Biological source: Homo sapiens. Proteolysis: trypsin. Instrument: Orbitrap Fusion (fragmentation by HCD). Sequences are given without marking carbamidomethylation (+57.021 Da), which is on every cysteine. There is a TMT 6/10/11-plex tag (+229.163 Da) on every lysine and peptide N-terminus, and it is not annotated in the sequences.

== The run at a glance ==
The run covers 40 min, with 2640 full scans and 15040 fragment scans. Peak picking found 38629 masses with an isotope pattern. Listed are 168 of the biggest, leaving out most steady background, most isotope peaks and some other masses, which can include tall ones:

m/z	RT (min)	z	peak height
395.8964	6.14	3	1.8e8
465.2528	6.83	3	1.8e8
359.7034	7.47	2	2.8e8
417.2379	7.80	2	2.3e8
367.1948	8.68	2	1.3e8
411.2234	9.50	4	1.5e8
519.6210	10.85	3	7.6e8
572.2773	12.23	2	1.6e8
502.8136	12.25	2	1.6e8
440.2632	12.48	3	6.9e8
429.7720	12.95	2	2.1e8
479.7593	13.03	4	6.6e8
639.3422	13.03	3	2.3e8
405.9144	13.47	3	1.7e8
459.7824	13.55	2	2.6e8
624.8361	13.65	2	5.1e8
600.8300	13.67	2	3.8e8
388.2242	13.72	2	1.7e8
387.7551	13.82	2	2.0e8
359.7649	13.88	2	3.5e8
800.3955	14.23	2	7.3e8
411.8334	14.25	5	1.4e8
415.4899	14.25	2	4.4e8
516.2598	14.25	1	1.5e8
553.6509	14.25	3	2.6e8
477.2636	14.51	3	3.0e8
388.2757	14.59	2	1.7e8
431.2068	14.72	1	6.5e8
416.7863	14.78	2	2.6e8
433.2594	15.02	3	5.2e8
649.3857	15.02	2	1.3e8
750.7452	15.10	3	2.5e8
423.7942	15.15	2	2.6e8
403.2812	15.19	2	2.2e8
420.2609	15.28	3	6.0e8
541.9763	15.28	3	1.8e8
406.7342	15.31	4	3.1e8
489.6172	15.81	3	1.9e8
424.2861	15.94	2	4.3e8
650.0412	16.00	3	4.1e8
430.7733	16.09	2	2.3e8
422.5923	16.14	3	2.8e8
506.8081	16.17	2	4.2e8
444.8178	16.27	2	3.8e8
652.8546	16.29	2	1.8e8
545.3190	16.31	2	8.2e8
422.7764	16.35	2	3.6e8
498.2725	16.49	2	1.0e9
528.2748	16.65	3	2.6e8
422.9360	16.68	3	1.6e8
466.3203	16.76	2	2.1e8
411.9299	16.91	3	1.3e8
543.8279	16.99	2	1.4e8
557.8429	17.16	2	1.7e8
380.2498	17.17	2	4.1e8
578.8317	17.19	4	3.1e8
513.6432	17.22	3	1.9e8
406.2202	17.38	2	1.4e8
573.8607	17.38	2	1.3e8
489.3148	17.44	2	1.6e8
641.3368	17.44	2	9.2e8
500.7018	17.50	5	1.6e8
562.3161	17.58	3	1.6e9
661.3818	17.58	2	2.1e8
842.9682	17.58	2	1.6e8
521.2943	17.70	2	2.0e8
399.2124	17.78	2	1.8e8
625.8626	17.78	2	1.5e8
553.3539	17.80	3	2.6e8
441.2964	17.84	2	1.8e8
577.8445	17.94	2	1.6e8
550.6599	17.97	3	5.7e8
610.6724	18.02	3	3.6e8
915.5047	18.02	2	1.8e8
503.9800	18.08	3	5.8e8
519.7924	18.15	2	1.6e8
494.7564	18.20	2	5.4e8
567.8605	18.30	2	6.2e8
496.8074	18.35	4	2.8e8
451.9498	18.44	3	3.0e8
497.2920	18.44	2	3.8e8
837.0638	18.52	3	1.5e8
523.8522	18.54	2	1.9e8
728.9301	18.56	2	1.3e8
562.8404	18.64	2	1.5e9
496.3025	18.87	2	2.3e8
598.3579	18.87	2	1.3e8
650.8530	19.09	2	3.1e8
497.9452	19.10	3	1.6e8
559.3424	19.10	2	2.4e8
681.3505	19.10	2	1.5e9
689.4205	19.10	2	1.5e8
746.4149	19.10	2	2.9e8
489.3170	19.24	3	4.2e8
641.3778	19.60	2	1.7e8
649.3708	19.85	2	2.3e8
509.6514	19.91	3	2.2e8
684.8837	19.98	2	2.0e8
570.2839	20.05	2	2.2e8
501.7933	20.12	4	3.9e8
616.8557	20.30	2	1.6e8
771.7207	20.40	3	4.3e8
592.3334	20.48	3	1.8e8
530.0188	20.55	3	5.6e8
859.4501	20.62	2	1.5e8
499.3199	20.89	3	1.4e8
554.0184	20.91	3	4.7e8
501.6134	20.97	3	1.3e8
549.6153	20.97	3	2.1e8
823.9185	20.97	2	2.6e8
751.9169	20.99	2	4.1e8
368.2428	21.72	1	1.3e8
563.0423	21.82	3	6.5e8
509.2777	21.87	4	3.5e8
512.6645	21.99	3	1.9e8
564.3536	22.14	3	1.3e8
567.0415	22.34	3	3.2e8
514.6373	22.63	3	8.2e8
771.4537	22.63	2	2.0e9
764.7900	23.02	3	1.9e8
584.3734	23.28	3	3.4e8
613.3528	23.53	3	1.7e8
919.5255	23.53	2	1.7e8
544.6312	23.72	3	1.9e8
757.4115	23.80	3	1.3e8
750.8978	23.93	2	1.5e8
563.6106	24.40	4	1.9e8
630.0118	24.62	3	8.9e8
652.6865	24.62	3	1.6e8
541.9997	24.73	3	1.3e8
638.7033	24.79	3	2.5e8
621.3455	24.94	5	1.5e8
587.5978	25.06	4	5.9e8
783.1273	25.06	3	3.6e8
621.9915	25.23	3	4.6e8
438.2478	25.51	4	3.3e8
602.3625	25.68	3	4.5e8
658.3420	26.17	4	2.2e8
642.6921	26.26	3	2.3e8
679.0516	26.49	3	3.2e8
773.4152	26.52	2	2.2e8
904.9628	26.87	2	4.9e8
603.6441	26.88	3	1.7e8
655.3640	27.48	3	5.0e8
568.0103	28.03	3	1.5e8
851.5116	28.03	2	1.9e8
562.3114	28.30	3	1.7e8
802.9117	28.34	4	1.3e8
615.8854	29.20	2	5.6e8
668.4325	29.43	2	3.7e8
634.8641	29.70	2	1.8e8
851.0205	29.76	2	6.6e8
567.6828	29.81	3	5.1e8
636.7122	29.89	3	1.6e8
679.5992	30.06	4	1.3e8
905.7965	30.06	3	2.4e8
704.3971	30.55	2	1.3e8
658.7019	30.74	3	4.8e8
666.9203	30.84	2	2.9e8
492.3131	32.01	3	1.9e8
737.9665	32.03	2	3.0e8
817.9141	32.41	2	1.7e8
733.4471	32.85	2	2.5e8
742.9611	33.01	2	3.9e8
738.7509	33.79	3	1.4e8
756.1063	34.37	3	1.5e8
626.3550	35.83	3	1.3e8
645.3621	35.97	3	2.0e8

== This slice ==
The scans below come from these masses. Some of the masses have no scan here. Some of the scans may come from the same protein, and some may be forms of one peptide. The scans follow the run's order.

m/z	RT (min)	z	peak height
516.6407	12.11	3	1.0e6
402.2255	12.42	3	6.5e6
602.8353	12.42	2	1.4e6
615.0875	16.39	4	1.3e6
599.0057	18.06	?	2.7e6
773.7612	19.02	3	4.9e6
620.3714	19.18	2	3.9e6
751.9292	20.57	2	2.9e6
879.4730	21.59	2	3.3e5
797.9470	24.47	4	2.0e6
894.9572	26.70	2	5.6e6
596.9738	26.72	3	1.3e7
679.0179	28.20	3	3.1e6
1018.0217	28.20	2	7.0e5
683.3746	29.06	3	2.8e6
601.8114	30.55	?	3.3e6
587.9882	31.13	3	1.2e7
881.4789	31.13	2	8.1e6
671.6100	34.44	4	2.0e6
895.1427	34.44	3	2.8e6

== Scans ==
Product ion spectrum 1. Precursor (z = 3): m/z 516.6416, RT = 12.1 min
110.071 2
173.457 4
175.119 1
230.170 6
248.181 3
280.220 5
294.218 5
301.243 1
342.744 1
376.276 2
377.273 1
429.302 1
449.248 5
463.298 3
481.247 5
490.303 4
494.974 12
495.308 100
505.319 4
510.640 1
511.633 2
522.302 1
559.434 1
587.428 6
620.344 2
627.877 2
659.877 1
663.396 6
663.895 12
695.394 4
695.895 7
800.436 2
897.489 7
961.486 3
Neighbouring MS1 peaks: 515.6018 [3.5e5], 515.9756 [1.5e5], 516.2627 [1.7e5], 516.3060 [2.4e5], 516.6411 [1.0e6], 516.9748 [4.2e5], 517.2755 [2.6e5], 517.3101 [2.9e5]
ID: KPPM(ox)DEK
Estimated confidence: 0.90
Lower-ranked matches: none in contention
Source protein: Glutathione S-transferase A1 (GSTA1, P08263) (or a close relative)
Ions assigned: 376.276 = y1 | 505.319 = y2 | 620.344 = y3 | 961.486 = y6 | 481.247 = y6(2+) | 587.428 = b1 | 294.218 = b1(2+) | 342.744 = b2(2+) | 522.302 = b5(2+) | 800.436 = y5-64 | 897.489 = y6-64 | 449.248 = y6-64(2+) | 559.434 = a1 | 495.308 = prec-64(3+) | 510.640 = prec-18(3+) | 230.170 = cleaved tag

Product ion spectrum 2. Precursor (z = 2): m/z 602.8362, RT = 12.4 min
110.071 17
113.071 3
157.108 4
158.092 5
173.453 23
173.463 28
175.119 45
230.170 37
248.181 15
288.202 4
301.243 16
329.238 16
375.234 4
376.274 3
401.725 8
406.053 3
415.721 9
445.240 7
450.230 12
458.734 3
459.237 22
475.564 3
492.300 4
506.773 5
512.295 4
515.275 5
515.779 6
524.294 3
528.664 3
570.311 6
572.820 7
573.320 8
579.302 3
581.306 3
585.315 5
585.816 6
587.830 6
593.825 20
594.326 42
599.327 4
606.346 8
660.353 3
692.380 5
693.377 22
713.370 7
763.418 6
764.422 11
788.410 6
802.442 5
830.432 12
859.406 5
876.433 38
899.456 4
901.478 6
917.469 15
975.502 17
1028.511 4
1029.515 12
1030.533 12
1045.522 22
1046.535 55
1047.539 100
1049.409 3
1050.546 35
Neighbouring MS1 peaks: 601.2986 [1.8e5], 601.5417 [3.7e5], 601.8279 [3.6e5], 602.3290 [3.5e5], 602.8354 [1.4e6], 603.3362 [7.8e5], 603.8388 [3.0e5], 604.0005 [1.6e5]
ID: VYNSHSLR
Estimated confidence: 0.99
Lower-ranked matches: none in contention
Source protein: Myoferlin (MYOF, Q9NZM1)
Ions assigned: 175.119 = y1 | 288.202 = y2 | 375.234 = y3 | 512.295 = y4 | 599.327 = y5 | 713.370 = y6 | 876.433 = y7 | 329.238 = b1 | 492.300 = b2 | 606.346 = b3 | 693.377 = b4 | 830.432 = b5 | 415.721 = b5(2+) | 917.469 = b6 | 459.237 = b6(2+) | 515.779 = b7(2+) | 157.108 = y1-18 | 158.092 = y1-17 | 859.406 = y7-17 | 899.456 = b6-18 | 450.230 = b6-18(2+) | 506.773 = b7-18(2+) | 301.243 = a1 | 802.442 = a5 | 593.825 = prec-18(2+) | 594.326 = prec-17(2+) | 110.071 = Imm-H | 230.170 = cleaved tag

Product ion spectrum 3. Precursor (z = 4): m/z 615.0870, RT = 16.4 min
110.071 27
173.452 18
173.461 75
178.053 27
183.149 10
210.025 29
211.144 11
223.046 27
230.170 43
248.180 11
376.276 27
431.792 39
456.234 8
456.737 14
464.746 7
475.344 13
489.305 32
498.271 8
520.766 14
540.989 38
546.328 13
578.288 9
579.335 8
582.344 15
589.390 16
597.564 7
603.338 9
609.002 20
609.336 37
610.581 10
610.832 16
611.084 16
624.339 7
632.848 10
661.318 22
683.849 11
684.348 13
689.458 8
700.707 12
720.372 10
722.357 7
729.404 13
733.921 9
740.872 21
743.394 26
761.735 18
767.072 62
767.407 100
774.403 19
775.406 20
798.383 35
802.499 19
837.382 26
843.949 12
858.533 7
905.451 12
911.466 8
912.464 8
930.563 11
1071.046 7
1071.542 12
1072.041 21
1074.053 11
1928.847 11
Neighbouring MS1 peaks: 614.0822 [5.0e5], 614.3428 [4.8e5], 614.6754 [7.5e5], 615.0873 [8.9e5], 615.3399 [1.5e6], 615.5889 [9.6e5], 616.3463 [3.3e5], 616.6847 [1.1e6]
ID: ESFEDKGN(deam)NDKEK
Estimated confidence: 0.95
Lower-ranked matches: none in contention
Source protein: Testis-expressed basic protein 1 (TSBP1, Q5SRN2)
Ions assigned: 376.276 = y1 | 431.792 = y3(2+) | 489.305 = y4(2+) | 546.328 = y5(2+) | 540.989 = y8(3+) | 579.335 = y9(3+) | 722.357 = b4 | 837.382 = b5 | 683.849 = b8(2+) | 740.872 = b9(2+) | 798.383 = b10(2+) | 610.581 = prec-18(4+) | 610.832 = prec-17(4+) | 230.170 = cleaved tag | 611.084 = prec-17(4+) 13C | 684.348 = b8(2+) 13C

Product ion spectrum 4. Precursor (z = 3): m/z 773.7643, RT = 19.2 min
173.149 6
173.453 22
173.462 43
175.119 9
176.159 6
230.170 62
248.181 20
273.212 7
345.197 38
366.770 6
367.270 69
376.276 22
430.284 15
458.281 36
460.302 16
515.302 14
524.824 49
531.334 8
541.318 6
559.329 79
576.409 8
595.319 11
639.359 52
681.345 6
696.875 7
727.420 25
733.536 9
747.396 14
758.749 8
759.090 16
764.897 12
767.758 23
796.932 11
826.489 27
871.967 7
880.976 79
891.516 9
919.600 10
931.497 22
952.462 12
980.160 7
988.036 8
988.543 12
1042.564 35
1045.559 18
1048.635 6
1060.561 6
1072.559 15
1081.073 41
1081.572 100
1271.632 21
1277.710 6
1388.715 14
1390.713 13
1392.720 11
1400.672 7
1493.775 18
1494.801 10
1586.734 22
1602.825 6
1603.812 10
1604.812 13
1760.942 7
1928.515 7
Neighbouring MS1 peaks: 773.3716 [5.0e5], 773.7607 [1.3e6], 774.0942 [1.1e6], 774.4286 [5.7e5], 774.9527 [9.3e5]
ID: DLTPAVTDNDEADKK
Estimated confidence: 0.90
Lower-ranked matches: none in contention
Source protein: Selenocysteine-specific elongation factor (EEFSEC, P57772)
Ions assigned: 376.276 = y1 | 733.536 = y2 | 367.270 = y2(2+) | 919.600 = y4 | 460.302 = y4(2+) | 1048.635 = y5 | 524.824 = y5(2+) | 1277.710 = y7 | 639.359 = y7(2+) | 696.875 = y8(2+) | 1493.775 = y9 | 747.396 = y9(2+) | 796.932 = y10(2+) | 1760.942 = y12 | 880.976 = y12(2+) | 931.497 = y13(2+) | 988.036 = y14(2+) | 345.197 = b1 | 458.281 = b2 | 559.329 = b3 | 727.420 = b5 | 826.489 = b6 | 1042.564 = b8 | 1271.632 = b10 | 1400.672 = b11 | 1586.734 = b13 | 871.967 = y12-18(2+) | 541.318 = b3-18 | 430.284 = a2 | 531.334 = a3 | 767.758 = prec-18(3+) | 230.170 = cleaved tag | 988.543 = y14(2+) 13C

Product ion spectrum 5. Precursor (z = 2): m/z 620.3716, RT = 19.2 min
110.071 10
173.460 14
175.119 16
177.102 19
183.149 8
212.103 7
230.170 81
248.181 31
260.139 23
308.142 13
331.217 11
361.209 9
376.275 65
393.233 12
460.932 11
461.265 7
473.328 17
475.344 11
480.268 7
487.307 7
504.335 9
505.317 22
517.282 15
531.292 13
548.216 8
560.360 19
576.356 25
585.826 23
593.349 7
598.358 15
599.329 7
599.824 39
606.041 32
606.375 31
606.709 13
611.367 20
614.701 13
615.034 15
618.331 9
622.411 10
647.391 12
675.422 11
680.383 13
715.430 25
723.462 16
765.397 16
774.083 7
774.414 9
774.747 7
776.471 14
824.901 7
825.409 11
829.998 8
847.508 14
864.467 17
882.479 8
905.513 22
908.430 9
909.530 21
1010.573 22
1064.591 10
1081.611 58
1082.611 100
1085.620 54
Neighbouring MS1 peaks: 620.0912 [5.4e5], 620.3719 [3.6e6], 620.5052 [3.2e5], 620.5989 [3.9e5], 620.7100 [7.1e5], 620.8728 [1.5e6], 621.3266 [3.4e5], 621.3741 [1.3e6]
ID: TGETFVK
Estimated confidence: 0.99
Lower-ranked matches: none in contention
Source protein: Dedicator of cytokinesis protein 1 (DOCK1, Q14185)
Ions assigned: 376.275 = y1 | 475.344 = y2 | 622.411 = y3 | 723.462 = y4 | 909.530 = y6 | 331.217 = b1 | 517.282 = b3 | 618.331 = b4 | 765.397 = b5 | 864.467 = b6 | 611.367 = prec-18(2+) | 230.170 = cleaved tag

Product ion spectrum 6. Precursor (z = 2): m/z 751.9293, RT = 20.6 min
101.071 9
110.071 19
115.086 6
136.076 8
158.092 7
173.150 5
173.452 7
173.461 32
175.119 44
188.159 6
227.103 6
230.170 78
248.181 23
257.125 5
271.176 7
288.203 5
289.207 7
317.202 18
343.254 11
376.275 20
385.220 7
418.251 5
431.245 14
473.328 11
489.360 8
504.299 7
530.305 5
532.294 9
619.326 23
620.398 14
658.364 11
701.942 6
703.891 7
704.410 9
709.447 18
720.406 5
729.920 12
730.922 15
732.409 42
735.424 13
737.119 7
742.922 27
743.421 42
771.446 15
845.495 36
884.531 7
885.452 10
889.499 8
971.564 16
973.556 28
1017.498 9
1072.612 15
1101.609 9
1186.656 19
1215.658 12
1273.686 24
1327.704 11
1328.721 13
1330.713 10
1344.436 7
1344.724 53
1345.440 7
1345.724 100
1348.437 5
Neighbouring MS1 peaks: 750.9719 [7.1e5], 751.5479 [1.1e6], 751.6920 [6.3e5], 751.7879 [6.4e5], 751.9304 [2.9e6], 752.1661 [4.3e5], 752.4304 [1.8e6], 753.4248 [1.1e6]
ID: SNTSLLQQNLR
Estimated confidence: 0.99
Lower-ranked matches: none in contention
Source protein: Dedicator of cytokinesis protein 1 (DOCK1, Q14185)
Ions assigned: 175.119 = y1 | 288.203 = y2 | 530.305 = y4 | 658.364 = y5 | 771.446 = y6 | 884.531 = y7 | 971.564 = y8 | 1072.612 = y9 | 1186.656 = y10 | 317.202 = b1 | 431.245 = b2 | 532.294 = b3 | 619.326 = b4 | 732.409 = b5 | 845.495 = b6 | 973.556 = b7 | 1101.609 = b8 | 1215.658 = b9 | 158.092 = y1-17 | 271.176 = y2-17 | 385.220 = y3-17 | 289.207 = a1 | 504.299 = a3 | 704.410 = a5 | 742.922 = prec-18(2+) | 743.421 = prec-17(2+) | 257.125 = int(QQ) | 101.071 = Imm-Q | 230.170 = cleaved tag

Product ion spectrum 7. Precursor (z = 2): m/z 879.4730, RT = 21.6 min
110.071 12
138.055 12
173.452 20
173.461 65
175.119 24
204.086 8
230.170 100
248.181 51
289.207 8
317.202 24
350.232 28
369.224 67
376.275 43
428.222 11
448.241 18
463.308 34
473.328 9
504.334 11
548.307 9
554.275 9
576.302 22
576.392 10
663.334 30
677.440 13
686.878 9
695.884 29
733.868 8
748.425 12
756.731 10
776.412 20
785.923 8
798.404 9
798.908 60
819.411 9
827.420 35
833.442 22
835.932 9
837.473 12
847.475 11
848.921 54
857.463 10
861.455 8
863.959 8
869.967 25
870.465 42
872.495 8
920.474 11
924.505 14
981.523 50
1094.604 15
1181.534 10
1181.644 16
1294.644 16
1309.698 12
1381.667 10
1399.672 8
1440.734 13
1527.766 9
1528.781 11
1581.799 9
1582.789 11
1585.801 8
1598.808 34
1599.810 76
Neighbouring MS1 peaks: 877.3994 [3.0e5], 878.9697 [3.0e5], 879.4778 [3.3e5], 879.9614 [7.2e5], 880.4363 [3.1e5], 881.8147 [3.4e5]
ID: SMQSLGSCTISK picked at isotope +1
Estimated confidence: 0.99
Lower-ranked matches: none in contention
Source protein: Dedicator of cytokinesis protein 1 (DOCK1, Q14185)
Ions assigned: 376.275 = y1 | 463.308 = y2 | 576.392 = y3 | 677.440 = y4 | 837.473 = y5 | 924.505 = y6 | 981.523 = y7 | 1094.604 = y8 | 1181.644 = y9 | 1309.698 = y10 | 1440.734 = y11 | 317.202 = b1 | 448.241 = b2 | 576.302 = b3 | 663.334 = b4 | 776.412 = b5 | 833.442 = b6 | 920.474 = b7 | 1181.534 = b9 | 1294.644 = b10 | 1381.667 = b11 | 289.207 = a1 | 548.307 = a3 | 748.425 = a5 | 869.967 = prec-18(2+) | 870.465 = prec-17(2+) | 230.170 = cleaved tag

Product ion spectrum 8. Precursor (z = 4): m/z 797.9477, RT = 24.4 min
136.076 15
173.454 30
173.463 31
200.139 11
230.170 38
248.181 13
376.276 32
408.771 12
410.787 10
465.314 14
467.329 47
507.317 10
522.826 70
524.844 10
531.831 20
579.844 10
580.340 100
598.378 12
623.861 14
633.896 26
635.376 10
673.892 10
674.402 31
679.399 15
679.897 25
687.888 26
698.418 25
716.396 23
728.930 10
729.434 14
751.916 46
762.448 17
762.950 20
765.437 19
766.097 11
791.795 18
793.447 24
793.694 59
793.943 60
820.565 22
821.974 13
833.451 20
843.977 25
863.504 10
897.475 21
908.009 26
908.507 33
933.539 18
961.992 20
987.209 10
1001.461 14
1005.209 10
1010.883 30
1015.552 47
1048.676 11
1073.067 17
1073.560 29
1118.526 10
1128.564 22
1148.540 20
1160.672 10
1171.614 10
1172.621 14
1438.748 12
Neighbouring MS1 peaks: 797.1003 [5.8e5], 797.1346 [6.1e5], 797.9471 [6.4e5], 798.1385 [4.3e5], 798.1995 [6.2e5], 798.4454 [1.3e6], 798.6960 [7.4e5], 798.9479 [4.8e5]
ID: KQTIDN(deam)SQGAYQEAFDISKK
Estimated confidence: 0.98
Lower-ranked matches: none in contention
Source protein: 14-3-3 protein theta (YWHAQ, P27348)
Ions assigned: 376.276 = y1 | 820.565 = y3 | 410.787 = y3(2+) | 467.329 = y4(2+) | 1048.676 = y5 | 524.844 = y5(2+) | 598.378 = y6(2+) | 633.896 = y7(2+) | 698.418 = y8(2+) | 762.448 = y9(2+) | 843.977 = y10(2+) | 908.009 = y12(2+) | 1015.552 = y14(2+) | 1073.067 = y15(2+) | 408.771 = b3(2+) | 465.314 = b4(2+) | 522.826 = b5(2+) | 580.340 = b6(2+) | 623.861 = b7(2+) | 687.888 = b8(2+) | 716.396 = b9(2+) | 751.916 = b10(2+) | 833.451 = b11(2+) | 897.475 = b12(2+) | 961.992 = b13(2+) | 1128.564 = b16(2+) | 793.447 = prec-18(4+) | 793.694 = prec-17(4+) | 136.076 = Imm-Y | 230.170 = cleaved tag | 762.950 = y9(2+) 13C | 793.943 = prec-17(4+) 13C | 908.507 = y12(2+) 13C | 1073.560 = y15(2+) 13C

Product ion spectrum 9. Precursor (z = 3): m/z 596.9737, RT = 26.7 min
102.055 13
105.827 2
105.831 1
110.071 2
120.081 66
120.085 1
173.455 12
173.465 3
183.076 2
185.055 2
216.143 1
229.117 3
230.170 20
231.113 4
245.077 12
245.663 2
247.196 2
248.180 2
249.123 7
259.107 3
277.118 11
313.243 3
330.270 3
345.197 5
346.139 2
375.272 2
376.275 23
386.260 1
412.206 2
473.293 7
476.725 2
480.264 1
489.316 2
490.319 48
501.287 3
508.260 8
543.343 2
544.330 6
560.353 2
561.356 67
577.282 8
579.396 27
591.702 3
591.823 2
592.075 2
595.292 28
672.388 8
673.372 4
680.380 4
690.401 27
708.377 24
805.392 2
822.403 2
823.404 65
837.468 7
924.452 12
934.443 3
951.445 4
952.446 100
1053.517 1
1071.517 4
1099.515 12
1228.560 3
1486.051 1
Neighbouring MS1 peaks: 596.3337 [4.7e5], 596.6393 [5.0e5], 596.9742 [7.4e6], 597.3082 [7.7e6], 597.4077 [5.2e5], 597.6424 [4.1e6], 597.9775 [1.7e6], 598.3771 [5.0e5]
ID: DYSLDEFEANK
Estimated confidence: 0.99
Lower-ranked matches: none in contention
Source protein: Myoferlin (MYOF, Q9NZM1)
Ions assigned: 376.275 = y1 | 490.319 = y2 | 245.663 = y2(2+) | 561.356 = y3 | 690.401 = y4 | 837.468 = y5 | 345.197 = b1 | 508.260 = b2 | 595.292 = b3 | 708.377 = b4 | 823.404 = b5 | 952.446 = b6 | 1099.515 = b7 | 1228.560 = b8 | 473.293 = y2-17 | 543.343 = y3-18 | 544.330 = y3-17 | 672.388 = y4-18 | 673.372 = y4-17 | 577.282 = b3-18 | 805.392 = b5-18 | 934.443 = b6-18 | 480.264 = a2 | 680.380 = a4 | 924.452 = a6 | 1071.517 = a7 | 229.117 = int(LD) | 245.077 = int(DE) | 249.123 = int(EF-28) | 259.107 = int(EF-18) | 277.118 = int(EF) | 102.055 = Imm-E | 120.081 = Imm-F | 230.170 = cleaved tag

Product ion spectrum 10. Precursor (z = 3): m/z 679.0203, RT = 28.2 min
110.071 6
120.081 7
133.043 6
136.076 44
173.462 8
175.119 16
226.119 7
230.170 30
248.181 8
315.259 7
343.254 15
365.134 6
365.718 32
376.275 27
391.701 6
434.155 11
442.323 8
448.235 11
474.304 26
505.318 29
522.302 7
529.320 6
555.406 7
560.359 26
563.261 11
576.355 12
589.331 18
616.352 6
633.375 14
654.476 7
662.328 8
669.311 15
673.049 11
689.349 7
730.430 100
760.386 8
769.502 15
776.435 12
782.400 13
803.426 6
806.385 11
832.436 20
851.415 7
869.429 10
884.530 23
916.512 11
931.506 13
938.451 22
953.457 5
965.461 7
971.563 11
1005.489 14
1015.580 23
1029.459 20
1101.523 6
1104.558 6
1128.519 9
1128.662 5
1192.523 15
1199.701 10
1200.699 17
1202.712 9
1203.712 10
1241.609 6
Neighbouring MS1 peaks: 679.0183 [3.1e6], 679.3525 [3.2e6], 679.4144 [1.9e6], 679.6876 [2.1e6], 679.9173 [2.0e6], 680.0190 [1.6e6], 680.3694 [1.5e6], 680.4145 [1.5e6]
ID: M(ox)YELSCYLPQEK
Estimated confidence: 0.90
Lower-ranked matches: none in contention
Source protein: Myoferlin (MYOF, Q9NZM1)
Ions assigned: 376.275 = y1 | 505.318 = y2 | 633.375 = y3 | 730.430 = y4 | 365.718 = y4(2+) | 669.311 = b3 | 782.400 = b4 | 869.429 = b5 | 1029.459 = b6 | 1192.523 = b7 | 616.352 = y3-17 | 851.415 = b5-18 | 965.461 = b6-64 | 1128.519 = b7-64 | 1241.609 = b8-64 | 133.043 = Imm-C(cam) | 136.076 = Imm-Y | 230.170 = cleaved tag
Probably mixed in: IVLVDDSIVR (2+), giving 175.119 = y1 | 442.323 = b2 | 474.304 = y4 | 555.406 = b3 | 589.331 = y5 | 654.476 = b4 | 769.502 = b5 | 803.426 = y7 | 884.530 = b6 | 916.512 = y8 | 971.563 = b7 | 1015.580 = y9

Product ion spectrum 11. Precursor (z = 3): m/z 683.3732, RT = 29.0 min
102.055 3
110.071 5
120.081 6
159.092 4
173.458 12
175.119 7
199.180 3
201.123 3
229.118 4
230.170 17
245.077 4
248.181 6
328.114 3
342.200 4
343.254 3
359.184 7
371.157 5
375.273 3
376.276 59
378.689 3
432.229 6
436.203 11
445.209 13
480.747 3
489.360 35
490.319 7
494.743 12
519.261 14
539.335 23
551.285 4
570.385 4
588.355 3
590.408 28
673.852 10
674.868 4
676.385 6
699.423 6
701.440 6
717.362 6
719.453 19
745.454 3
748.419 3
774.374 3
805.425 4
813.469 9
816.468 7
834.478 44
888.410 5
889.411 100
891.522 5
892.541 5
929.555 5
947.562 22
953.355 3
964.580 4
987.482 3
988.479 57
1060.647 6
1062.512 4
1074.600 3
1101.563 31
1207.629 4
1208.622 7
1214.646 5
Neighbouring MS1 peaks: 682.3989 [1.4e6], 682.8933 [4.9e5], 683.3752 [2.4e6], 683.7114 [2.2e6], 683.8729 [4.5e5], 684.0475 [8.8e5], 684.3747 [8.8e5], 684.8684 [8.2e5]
ID: SDSPTGDVLLDETLK
Estimated confidence: 0.90
Lower-ranked matches: none in contention
Source protein: Golgi phosphoprotein 3-like (GOLPH3L, Q9H4A5)
Ions assigned: 376.276 = y1 | 489.360 = y2 | 590.408 = y3 | 719.453 = y4 | 834.478 = y5 | 947.562 = y6 | 1060.647 = y7 | 432.229 = b2 | 519.261 = b3 | 717.362 = b5 | 889.411 = b7 | 988.479 = b8 | 1101.563 = b9 | 1214.646 = b10 | 701.440 = y4-18 | 816.468 = y5-18 | 929.555 = y6-18 | 201.123 = int(LD-28) | 229.118 = int(LD) | 245.077 = int(DE) | 342.200 = int(LLD) | 371.157 = int(PTGD) | 102.055 = Imm-E | 230.170 = cleaved tag

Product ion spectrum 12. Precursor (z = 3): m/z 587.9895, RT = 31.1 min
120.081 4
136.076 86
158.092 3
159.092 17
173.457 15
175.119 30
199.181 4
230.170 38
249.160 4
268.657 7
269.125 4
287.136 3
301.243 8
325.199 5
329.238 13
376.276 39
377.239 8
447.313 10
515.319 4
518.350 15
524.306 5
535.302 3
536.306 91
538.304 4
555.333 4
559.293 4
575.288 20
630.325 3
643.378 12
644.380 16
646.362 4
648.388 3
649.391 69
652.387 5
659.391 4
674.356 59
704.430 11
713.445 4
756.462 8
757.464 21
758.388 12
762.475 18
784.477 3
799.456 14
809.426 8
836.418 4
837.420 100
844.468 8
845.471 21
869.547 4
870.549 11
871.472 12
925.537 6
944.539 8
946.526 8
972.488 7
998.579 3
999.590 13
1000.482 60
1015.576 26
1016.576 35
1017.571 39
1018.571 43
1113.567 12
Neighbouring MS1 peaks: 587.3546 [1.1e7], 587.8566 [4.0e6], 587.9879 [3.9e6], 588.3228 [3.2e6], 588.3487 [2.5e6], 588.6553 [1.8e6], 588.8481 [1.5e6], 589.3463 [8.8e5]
ID: ESEVYYILCK
Estimated confidence: 0.99
Lower-ranked matches: none in contention
Source protein: Beta-defensin 121 (DEFB121, Q5J5C9)
Ions assigned: 376.276 = y1 | 536.306 = y2 | 268.657 = y2(2+) | 649.391 = y3 | 325.199 = y3(2+) | 762.475 = y4 | 925.537 = y5 | 575.288 = b3 | 674.356 = b4 | 837.420 = b5 | 1000.482 = b6 | 1113.567 = b7 | 646.362 = a4 | 809.426 = a5 | 972.488 = a6 | 136.076 = Imm-Y | 230.170 = cleaved tag
Probably mixed in: VWQILER (2+), giving 175.119 = y1 | 515.319 = b2 | 643.378 = b3 | 756.462 = b4 | 844.468 = y6 | 869.547 = b5

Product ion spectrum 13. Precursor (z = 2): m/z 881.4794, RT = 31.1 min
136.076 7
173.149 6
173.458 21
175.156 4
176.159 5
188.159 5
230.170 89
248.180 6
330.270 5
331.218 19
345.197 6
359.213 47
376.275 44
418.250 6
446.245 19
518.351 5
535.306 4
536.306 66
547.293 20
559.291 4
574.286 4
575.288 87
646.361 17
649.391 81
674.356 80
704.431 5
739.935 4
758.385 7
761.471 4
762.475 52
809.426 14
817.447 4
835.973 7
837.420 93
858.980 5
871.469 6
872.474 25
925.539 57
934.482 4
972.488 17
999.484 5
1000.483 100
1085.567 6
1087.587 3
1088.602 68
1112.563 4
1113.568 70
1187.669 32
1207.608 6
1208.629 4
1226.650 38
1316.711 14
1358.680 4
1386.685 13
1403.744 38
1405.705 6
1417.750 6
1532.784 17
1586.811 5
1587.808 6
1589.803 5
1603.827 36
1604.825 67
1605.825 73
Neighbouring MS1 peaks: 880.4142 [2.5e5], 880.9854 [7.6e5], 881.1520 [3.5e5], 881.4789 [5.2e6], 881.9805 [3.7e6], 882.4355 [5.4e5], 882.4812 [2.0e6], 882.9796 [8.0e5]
Same neutral mass as scan 12, at another charge and at about the same time. Shared peaks include scan 12's b5, b6, b7, y1, y2, y3, y4 and y5.
ID: ESEVYYILCK
Estimated confidence: 0.99
Lower-ranked matches: none in contention
Source protein: Beta-defensin 121 (DEFB121, Q5J5C9)
Ions assigned: 376.275 = y1 | 536.306 = y2 | 649.391 = y3 | 762.475 = y4 | 925.539 = y5 | 1088.602 = y6 | 1187.669 = y7 | 1316.711 = y8 | 1403.744 = y9 | 359.213 = b1 | 446.245 = b2 | 575.288 = b3 | 674.356 = b4 | 837.420 = b5 | 1000.483 = b6 | 1113.568 = b7 | 1226.650 = b8 | 1386.685 = b9 | 331.218 = a1 | 418.250 = a2 | 547.293 = a3 | 646.361 = a4 | 809.426 = a5 | 972.488 = a6 | 1085.567 = a7 | 1358.680 = a9 | 872.474 = prec-18(2+) | 136.076 = Imm-Y | 230.170 = cleaved tag

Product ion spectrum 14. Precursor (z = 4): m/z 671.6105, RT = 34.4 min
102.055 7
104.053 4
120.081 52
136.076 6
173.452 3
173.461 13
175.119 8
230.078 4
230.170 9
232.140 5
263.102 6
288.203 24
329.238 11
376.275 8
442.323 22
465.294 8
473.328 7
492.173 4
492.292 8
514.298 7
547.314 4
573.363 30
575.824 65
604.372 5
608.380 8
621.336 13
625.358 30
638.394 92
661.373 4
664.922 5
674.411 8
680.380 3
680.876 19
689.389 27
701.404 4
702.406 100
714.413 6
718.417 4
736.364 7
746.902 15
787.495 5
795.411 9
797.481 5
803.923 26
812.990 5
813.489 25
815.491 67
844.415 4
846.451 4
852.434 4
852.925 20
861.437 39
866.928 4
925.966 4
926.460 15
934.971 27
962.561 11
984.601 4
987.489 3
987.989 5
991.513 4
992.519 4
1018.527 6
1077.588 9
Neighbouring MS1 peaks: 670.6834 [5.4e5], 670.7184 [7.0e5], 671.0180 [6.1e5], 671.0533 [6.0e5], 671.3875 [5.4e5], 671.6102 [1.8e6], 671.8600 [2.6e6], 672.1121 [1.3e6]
ID: VIMELFDNDQVGKDEFLGR
Estimated confidence: 0.99
Lower-ranked matches: none in contention
Source protein: Myoferlin (MYOF, Q9NZM1)
Ions assigned: 175.119 = y1 | 232.140 = y2 | 492.292 = y4 | 621.336 = y5 | 736.364 = y6 | 547.314 = y7(2+) | 575.824 = y8(2+) | 625.358 = y9(2+) | 689.389 = y10(2+) | 746.902 = y11(2+) | 803.923 = y12(2+) | 861.437 = y13(2+) | 934.971 = y14(2+) | 991.513 = y15(2+) | 329.238 = b1 | 442.323 = b2 | 573.363 = b3 | 702.406 = b4 | 815.491 = b5 | 962.561 = b6 | 1077.588 = b7 | 680.380 = y10-18(2+) | 680.876 = y10-17(2+) | 795.411 = y12-17(2+) | 852.434 = y13-18(2+) | 852.925 = y13-17(2+) | 925.966 = y14-18(2+) | 926.460 = y14-17(2+) | 797.481 = b5-18 | 674.411 = a4 | 787.495 = a5 | 230.078 = int(DN) | 263.102 = int(FD) | 492.173 = int(FDND) | 102.055 = Imm-E | 104.053 = Imm-M | 120.081 = Imm-F | 230.170 = cleaved tag
Probably mixed in: SGSLSVEEFMSLPELR (3+), giving 288.203 = y2 | 514.298 = y4 | 661.373 = b5 | 714.413 = y6 | 992.519 = y8 | 1018.527 = b8

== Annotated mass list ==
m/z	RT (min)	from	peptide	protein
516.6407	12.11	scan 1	KPPM(ox)DEK	GSTA1 (or a close relative)
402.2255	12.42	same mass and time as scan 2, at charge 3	VYNSHSLR	MYOF
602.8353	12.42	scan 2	VYNSHSLR	MYOF
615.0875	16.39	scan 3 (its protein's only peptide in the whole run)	ESFEDKGN(deam)NDKEK	TSBP1 (rests on one peptide)
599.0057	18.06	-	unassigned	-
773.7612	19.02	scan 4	DLTPAVTDNDEADKK	EEFSEC
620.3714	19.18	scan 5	TGETFVK	DOCK1
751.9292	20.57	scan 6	SNTSLLQQNLR	DOCK1
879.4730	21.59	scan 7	SMQSLGSCTISK picked at isotope +1	DOCK1
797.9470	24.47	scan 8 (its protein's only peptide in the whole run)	KQTIDN(deam)SQGAYQEAFDISKK	YWHAQ (rests on one peptide)
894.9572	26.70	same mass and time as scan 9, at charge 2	DYSLDEFEANK	MYOF
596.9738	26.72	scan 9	DYSLDEFEANK	MYOF
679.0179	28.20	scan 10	M(ox)YELSCYLPQEK	MYOF
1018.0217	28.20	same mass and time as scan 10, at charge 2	M(ox)YELSCYLPQEK	MYOF
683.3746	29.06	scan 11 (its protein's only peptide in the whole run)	SDSPTGDVLLDETLK	GOLPH3L (rests on one peptide)
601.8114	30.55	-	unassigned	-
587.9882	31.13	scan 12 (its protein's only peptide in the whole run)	ESEVYYILCK	DEFB121 (rests on one peptide)
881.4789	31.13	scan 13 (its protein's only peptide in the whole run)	ESEVYYILCK	DEFB121 (rests on one peptide)
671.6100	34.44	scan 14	VIMELFDNDQVGKDEFLGR	MYOF
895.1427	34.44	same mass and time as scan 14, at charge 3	VIMELFDNDQVGKDEFLGR	MYOF

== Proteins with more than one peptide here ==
- Scans 2, 9, 10 and 14: 4 peptides of Myoferlin (MYOF, Q9NZM1). These scans cover residues 265-272, 1211-1229, 1605-1616 and 1704-1714 of its 2061 residues.
- Scans 5, 6 and 7: 3 peptides of Dedicator of cytokinesis protein 1 (DOCK1, Q14185). These scans cover residues 588-599, 627-637 and 1166-1172 of its 1865 residues.